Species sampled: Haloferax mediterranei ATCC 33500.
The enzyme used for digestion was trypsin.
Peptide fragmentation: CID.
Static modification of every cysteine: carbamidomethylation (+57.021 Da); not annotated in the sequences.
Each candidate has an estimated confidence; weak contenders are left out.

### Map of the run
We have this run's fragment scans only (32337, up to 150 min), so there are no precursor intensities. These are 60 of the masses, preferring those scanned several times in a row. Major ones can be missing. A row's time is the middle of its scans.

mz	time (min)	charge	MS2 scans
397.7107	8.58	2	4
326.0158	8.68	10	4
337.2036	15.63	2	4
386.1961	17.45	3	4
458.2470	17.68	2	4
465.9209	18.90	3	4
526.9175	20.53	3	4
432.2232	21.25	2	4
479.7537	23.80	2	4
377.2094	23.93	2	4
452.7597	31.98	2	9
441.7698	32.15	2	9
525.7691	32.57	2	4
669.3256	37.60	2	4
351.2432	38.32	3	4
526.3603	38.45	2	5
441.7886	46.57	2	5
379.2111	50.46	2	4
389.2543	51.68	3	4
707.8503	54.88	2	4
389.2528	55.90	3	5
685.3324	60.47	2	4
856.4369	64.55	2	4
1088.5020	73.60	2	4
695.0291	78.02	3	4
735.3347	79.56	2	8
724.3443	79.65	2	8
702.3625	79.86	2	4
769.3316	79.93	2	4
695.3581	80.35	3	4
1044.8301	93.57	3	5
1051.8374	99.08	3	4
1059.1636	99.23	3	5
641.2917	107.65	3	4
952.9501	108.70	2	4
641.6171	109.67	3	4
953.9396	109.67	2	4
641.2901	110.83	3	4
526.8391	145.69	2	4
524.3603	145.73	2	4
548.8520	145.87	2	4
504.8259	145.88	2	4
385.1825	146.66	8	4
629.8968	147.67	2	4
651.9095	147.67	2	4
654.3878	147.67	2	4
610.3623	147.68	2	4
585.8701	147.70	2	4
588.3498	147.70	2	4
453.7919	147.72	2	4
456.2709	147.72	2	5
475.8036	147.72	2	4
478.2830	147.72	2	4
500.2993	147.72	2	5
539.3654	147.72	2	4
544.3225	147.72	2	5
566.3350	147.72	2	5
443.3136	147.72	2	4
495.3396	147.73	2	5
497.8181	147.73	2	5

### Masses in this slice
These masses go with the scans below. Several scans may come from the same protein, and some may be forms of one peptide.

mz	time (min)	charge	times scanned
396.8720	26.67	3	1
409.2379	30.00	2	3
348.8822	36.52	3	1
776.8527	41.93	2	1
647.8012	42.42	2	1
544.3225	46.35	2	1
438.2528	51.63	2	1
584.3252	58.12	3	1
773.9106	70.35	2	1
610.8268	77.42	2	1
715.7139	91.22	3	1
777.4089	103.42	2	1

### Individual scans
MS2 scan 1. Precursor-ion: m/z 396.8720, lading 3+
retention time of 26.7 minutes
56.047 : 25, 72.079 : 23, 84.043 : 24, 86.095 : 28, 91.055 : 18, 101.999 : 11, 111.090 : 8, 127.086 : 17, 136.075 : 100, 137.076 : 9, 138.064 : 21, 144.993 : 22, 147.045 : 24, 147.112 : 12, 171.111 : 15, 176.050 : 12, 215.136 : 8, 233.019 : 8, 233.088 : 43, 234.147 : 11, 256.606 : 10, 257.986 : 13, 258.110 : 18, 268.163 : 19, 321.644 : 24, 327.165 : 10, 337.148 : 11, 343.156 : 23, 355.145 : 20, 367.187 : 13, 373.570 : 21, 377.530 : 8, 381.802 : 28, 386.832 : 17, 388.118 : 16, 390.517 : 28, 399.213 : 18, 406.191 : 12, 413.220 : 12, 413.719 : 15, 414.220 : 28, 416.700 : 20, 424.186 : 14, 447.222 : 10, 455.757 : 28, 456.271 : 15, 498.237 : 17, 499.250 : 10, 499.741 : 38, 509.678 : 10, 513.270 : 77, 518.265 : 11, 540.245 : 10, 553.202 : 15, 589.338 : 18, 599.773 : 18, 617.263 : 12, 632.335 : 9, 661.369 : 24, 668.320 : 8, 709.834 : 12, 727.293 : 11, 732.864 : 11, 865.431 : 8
Annotated peaks: [(72.079, "imm. V"), (84.043, "imm. Q-NH3"), (86.095, "imm. L/I"), (136.075, "imm. Y"), (147.112, "y1"), (399.213, "y8++"), (455.757, "y9++"), (513.270, "y10++"), (589.338, "y6")]
Top candidate: YDLHASGAQVK, almost certain, 98%

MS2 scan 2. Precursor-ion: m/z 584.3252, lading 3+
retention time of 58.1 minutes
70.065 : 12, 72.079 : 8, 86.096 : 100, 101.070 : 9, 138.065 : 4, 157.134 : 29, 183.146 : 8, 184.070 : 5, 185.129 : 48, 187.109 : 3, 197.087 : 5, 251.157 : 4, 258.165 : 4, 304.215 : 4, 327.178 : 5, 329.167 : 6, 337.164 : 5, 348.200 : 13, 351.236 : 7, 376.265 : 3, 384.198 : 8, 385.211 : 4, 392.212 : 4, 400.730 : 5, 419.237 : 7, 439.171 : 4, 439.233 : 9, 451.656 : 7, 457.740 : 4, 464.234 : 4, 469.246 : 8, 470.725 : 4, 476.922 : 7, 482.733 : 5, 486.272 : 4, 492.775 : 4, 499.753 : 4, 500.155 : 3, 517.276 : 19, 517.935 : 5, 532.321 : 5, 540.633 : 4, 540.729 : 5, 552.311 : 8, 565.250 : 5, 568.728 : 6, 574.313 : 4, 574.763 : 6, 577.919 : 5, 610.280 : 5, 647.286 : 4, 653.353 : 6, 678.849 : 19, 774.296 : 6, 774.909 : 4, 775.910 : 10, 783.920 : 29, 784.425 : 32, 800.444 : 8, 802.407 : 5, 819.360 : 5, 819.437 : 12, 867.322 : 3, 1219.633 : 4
Annotated peaks: [(70.065, "imm. P"), (86.096, "imm. L/I"), (101.070, "imm. Q"), (157.134, "a2"), (185.129, "b2"), (327.178, "y5++"), (348.200, "internal-PLH"), (384.198, "y6++"), (419.237, "internal-APLH"), (439.233, "y3"), (492.775, "b9++"), (532.321, "b5"), (552.311, "y4"), (653.353, "y5"), (678.849, "y11++"), (774.909, "y13-H2O++"), (783.920, "y13++"), (784.425, "y13++ iso1"), (819.437, "y14++"), (1219.633, "y10")]
Top candidate: IAPLHPLQNNTLTYR, almost certain, 99%

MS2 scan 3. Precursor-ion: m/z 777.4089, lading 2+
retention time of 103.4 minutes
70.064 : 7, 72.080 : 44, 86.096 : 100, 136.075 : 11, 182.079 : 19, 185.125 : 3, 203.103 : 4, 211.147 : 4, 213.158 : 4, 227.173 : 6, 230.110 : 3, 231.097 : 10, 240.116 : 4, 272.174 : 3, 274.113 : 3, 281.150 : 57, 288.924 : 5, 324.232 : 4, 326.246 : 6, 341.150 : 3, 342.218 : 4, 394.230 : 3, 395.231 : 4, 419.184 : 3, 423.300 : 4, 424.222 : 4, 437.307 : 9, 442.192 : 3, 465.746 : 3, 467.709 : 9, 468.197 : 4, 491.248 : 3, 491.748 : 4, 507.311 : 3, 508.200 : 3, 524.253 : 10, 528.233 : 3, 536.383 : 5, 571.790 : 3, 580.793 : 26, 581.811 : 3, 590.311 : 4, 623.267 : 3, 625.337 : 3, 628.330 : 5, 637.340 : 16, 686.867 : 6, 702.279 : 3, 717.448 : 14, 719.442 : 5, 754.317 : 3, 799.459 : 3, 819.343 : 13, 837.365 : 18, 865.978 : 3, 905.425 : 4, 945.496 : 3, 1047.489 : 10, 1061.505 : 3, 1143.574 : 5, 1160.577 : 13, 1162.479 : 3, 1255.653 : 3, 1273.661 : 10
Annotated peaks: -
Top candidate: none found

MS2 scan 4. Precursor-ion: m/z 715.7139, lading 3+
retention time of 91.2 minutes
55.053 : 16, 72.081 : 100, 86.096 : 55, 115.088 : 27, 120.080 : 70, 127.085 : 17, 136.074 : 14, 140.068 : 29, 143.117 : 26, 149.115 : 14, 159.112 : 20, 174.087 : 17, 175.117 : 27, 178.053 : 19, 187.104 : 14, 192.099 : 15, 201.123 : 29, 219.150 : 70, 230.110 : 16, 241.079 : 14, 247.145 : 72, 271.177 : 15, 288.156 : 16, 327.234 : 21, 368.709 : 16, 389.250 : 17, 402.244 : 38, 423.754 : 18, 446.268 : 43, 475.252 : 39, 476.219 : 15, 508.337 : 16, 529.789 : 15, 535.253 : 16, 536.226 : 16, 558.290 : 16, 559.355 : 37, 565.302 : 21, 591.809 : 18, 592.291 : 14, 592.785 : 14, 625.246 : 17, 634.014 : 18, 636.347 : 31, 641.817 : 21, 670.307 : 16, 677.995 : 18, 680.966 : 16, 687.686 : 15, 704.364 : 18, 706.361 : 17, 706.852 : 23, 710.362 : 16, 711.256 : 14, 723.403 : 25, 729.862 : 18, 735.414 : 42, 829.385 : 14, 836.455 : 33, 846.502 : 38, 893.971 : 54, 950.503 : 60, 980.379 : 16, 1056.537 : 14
Annotated peaks: [(72.081, "imm. V"), (86.096, "imm. L/I"), (136.074, "imm. Y"), (143.117, "a2"), (175.117, "y1"), (402.244, "y3"), (565.302, "y4"), (636.347, "y5"), (735.414, "y6")]
Top candidate: AVSLASEEPINAEVVAYLNR, highly likely, 90%
Likely also present: VFLDPERQESVSSLLGTLR, 3+, precursor 716.06. Ions: b2 247.145, y3 389.250, y4 446.268, b4 475.252, y5 559.355, y8 846.502

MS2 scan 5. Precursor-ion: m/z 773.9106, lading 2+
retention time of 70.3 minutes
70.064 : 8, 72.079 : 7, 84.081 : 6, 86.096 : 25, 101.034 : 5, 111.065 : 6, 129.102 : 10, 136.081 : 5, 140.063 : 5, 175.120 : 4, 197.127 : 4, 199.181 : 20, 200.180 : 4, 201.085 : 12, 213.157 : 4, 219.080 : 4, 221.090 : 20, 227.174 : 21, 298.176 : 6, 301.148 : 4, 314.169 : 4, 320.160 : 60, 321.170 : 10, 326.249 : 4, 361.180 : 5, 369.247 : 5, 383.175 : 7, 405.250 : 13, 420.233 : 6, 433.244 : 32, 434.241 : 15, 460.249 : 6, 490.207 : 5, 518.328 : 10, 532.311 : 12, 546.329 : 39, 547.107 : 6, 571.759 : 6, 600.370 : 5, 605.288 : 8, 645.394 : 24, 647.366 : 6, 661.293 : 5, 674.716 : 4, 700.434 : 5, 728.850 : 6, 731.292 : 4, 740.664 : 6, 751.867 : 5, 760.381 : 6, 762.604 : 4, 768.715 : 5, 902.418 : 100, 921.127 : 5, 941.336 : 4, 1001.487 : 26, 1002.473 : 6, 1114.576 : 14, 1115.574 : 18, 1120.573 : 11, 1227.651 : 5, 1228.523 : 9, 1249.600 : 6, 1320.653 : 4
Annotated peaks: [(70.064, "imm. P"), (72.079, "imm. V"), (86.096, "imm. L/I"), (175.120, "y1"), (197.127, "internal-VP"), (199.181, "internal-II-CO"), (213.157, "internal-VI"), (221.090, "b2"), (227.174, "internal-II"), (320.160, "b3"), (361.180, "y3"), (405.250, "a4"), (433.244, "b4"), (460.249, "y4"), (518.328, "a5"), (546.329, "b5"), (645.394, "b6"), (902.418, "y8"), (1001.487, "y9"), (1114.576, "y10"), (1115.574, "y10 iso1"), (1227.651, "y11")]
Top candidate: GYVIIVPETDVGER, almost certain, 99%

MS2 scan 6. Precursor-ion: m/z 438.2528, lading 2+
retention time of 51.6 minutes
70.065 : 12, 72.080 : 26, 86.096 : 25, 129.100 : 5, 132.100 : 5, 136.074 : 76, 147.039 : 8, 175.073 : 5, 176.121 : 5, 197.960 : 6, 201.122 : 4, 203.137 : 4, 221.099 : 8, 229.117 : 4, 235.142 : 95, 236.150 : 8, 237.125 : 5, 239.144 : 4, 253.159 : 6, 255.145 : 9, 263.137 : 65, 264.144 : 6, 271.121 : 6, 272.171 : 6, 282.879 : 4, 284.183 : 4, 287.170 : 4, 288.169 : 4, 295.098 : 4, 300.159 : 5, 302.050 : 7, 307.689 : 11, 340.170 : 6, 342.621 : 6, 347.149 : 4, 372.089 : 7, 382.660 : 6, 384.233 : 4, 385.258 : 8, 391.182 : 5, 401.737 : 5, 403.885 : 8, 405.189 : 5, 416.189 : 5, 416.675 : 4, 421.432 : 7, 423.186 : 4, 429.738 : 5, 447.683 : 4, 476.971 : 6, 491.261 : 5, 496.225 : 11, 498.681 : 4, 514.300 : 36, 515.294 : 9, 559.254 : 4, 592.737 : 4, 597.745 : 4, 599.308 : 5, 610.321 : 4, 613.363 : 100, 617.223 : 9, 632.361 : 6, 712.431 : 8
Annotated peaks: [(70.065, "imm. P"), (72.080, "imm. V"), (86.096, "imm. L/I"), (136.074, "imm. Y"), (201.122, "internal-VE-CO"), (229.117, "internal-VE"), (235.142, "a2"), (255.145, "y2-NH3"), (263.137, "b2"), (272.171, "y2"), (385.258, "y3"), (429.738, "precursor-NH3++"), (514.300, "y4"), (613.363, "y5"), (712.431, "y6")]
Top candidate: YVVEIPR, almost certain, 99%

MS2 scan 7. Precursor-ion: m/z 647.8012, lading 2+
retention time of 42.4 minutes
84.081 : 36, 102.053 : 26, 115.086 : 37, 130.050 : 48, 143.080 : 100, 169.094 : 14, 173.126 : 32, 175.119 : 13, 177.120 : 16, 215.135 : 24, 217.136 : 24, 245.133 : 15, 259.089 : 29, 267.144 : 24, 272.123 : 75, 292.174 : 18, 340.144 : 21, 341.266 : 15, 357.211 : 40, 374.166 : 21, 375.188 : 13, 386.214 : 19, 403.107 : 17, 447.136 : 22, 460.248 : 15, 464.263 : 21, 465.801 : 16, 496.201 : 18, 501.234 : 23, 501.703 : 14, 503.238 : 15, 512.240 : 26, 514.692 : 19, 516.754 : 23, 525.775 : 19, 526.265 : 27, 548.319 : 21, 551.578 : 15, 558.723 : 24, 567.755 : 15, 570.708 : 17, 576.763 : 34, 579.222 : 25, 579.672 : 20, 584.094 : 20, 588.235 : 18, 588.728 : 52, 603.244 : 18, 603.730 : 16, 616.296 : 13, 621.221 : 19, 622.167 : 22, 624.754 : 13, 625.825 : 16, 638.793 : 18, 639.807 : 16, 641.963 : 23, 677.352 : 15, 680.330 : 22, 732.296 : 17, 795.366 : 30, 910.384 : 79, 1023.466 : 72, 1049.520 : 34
Annotated peaks: [(102.053, "imm. E"), (115.086, "a2"), (143.080, "b2"), (175.119, "y1"), (272.123, "b3"), (447.136, "internal-DDDT"), (464.263, "y4"), (503.238, "y9-H2O++"), (512.240, "y9++"), (567.755, "y10-H2O++"), (576.763, "y10++"), (638.793, "precursor-H2O++"), (680.330, "y6"), (795.366, "y7"), (910.384, "y8"), (1023.466, "y9")]
Top candidate: AAEIDDDTAAFR, almost certain, 99%

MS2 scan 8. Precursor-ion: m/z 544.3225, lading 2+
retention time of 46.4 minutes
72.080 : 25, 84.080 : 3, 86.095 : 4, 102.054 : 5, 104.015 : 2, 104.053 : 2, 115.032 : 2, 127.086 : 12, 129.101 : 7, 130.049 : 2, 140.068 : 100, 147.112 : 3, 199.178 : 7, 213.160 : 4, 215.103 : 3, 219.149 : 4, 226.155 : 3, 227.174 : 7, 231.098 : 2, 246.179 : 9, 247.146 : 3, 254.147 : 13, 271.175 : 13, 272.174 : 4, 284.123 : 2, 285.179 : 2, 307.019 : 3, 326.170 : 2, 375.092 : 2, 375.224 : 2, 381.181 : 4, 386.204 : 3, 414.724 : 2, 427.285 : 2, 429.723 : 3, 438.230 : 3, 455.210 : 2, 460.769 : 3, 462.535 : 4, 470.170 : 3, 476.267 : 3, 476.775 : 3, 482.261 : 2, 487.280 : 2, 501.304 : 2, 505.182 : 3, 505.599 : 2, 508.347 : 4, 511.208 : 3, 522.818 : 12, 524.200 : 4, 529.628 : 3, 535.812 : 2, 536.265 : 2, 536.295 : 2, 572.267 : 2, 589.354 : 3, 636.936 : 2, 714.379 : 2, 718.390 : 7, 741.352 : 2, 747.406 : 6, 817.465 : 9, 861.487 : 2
Annotated peaks: [(72.080, "imm. V"), (84.080, "imm. K-NH3"), (86.095, "imm. L/I"), (102.054, "imm. E"), (129.101, "y1-H2O"), (147.112, "y1"), (246.179, "y2"), (254.147, "b2-NH3"), (271.175, "b2"), (375.224, "y3"), (476.267, "y4"), (482.261, "b4-NH3"), (535.812, "precursor-NH3++"), (589.354, "y5"), (718.390, "y6"), (817.465, "y7")]
Top candidate: VK(+43.01)VEITEVK, highly likely, 85%

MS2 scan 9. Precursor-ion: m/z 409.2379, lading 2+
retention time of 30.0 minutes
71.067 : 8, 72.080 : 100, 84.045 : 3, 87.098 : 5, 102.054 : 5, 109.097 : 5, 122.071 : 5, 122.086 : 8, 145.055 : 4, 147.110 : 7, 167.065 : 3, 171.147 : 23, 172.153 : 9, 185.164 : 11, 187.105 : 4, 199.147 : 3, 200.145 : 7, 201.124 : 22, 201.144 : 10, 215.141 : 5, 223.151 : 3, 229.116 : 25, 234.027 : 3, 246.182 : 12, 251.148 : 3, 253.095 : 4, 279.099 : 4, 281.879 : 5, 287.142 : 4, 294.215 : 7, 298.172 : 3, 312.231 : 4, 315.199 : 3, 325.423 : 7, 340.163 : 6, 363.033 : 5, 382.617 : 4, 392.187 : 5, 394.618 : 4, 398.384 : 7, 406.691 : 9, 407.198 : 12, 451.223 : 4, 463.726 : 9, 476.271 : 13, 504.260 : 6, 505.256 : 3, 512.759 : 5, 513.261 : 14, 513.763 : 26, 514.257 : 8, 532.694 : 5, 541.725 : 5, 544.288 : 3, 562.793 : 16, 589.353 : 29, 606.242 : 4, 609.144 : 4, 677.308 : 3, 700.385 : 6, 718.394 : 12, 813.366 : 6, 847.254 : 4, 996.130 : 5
Relative to scan 8, the neutral mass is about 270.17 Da lighter. Recurring here: that scan's y2, y4, y5 and y6.
Annotated peaks: [(72.080, "imm. V"), (84.045, "imm. E-H2O"), (102.054, "imm. E"), (201.124, "a2"), (229.116, "b2"), (246.182, "y2"), (476.271, "y4"), (589.353, "y5"), (700.385, "y6-H2O"), (718.394, "y6")]
Top candidate: VEITEVK, highly likely, 95%

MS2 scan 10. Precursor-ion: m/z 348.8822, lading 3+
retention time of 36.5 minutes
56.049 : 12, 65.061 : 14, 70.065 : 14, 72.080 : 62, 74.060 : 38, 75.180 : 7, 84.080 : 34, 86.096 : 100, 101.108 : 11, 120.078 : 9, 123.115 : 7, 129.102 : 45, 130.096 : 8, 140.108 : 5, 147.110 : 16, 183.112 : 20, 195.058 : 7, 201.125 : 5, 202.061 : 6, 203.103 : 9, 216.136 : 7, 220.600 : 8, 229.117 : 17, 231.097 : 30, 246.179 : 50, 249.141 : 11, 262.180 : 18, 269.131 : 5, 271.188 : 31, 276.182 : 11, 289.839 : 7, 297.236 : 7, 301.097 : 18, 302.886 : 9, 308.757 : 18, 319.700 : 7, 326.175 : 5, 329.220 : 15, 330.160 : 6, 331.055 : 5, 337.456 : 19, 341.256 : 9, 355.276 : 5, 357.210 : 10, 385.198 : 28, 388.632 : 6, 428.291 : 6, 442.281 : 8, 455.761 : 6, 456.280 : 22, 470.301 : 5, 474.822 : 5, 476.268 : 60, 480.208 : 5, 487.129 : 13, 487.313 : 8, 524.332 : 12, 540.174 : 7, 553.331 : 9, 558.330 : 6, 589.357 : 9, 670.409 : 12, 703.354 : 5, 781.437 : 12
Compared with scan 8, this peptide measures about 43.01 Da lighter. The peaks in common include scan 8's y1, y2, y4 and y5.
Annotated peaks: [(72.080, "imm. V"), (74.060, "y1++"), (84.080, "imm. K-NH3"), (86.096, "imm. L/I"), (101.108, "imm. K"), (129.102, "y1-H2O"), (147.110, "y1"), (203.103, "internal-TE-CO"), (229.117, "internal-VE"), (231.097, "internal-TE"), (246.179, "y2"), (276.182, "b5-H2O++"), (357.210, "y3-H2O"), (456.280, "b4"), (476.268, "y4"), (589.357, "y5"), (670.409, "b6"), (781.437, "b7-H2O")]
Top candidate: VKVEITEVK, almost certain, 99%

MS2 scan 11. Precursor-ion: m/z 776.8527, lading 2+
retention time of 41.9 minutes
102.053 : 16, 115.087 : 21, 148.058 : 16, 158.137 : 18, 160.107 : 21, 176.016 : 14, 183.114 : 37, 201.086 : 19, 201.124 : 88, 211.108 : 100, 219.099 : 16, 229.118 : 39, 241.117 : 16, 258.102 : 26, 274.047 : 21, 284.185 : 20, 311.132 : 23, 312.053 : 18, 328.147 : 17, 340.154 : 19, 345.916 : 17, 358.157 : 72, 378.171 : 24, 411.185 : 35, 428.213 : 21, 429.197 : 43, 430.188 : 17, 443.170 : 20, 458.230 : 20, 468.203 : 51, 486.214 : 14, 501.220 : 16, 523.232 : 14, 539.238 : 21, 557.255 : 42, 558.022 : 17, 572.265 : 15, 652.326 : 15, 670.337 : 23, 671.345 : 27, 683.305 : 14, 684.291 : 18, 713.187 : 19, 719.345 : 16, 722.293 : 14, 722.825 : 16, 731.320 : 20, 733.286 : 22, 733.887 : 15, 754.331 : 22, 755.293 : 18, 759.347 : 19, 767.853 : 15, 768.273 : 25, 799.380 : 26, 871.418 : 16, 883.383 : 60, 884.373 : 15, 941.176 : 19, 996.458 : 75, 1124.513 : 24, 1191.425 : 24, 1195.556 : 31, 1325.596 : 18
Annotated peaks: [(201.086, "internal-EA"), (201.124, "a2"), (211.108, "b2-H2O"), (229.118, "b2"), (340.154, "b3-H2O"), (358.157, "b3"), (411.185, "b4-H2O"), (429.197, "b4"), (468.203, "b5-H2O"), (486.214, "b5"), (539.238, "b6-H2O"), (557.255, "b6"), (652.326, "b7-H2O"), (670.337, "b7"), (683.305, "y5"), (754.331, "y6"), (767.853, "precursor-H2O++"), (799.380, "b8"), (883.383, "y7"), (996.458, "y8"), (1124.513, "y10"), (1195.556, "y11")]
Top candidate: EVEAGAIEADETYR, highly likely, 90%

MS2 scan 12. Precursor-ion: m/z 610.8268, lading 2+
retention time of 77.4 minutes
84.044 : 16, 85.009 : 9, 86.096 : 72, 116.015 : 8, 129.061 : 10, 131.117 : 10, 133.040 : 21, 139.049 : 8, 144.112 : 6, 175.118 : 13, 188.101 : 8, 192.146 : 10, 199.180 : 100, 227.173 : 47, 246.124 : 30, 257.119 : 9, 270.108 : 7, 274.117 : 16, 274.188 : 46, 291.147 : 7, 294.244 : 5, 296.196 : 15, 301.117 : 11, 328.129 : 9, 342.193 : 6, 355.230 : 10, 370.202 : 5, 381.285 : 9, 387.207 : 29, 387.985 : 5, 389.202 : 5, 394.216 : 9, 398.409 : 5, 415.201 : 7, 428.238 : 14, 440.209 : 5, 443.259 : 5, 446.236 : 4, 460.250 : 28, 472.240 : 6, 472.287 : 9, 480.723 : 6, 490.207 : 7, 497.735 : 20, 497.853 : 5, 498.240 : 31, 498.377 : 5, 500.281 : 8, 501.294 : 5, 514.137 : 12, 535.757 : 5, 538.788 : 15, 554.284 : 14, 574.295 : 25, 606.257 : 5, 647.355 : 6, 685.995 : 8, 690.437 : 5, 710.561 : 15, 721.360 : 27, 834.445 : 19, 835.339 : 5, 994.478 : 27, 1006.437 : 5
Annotated peaks: [(86.096, "imm. L/I"), (175.118, "y1"), (199.180, "a2"), (227.173, "b2"), (274.188, "y2"), (387.207, "b3"), (446.236, "internal-LFNA"), (460.250, "y4"), (497.735, "y8++"), (500.281, "b4"), (554.284, "y9++"), (574.295, "y5"), (647.355, "b5"), (721.360, "y6"), (834.445, "y7"), (994.478, "y8")]
Top candidate: LLCLFNADVR, almost certain, 99%

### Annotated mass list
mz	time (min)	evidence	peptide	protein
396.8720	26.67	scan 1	YDLHASGAQVK	pyrB
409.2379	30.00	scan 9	VEITEVK	Deoxyribonuclease (I3R2J1)
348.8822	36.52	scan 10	VKVEITEVK	Deoxyribonuclease (I3R2J1)
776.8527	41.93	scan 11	EVEAGAIEADETYR	Deoxyribonuclease (I3R2J1)
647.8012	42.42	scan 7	AAEIDDDTAAFR	pyrB
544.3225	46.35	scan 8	VK(+43.01)VEITEVK	Deoxyribonuclease (I3R2J1)
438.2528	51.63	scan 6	YVVEIPR	Deoxyribonuclease (I3R2J1)
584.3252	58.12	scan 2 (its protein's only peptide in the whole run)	IAPLHPLQNNTLTYR	ABC transporter substrate-binding protein (I3R6K2) (rests on one peptide)
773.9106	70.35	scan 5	GYVIIVPETDVGER	Deoxyribonuclease (I3R2J1)
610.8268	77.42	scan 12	LLCLFNADVR	Deoxyribonuclease (I3R2J1)
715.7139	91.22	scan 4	AVSLASEEPINAEVVAYLNR	ATP:cob(I)alamin adenosyltransferase (I3R773)
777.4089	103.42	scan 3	unknown	-

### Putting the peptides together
- Scans 1 and 7: 2 peptides of Aspartate carbamoyltransferase (pyrB, I3R4R6). These scans cover residues 24-35 and 195-205 of its 305 residues.
- Scans 5, 6, 8, 9, 10, 11 and 12: 6 peptides of Deoxyribonuclease (HFX_0728, I3R2J1). These scans cover residues 7-16, 22-28, 30-43 and 99-121 of its 134 residues.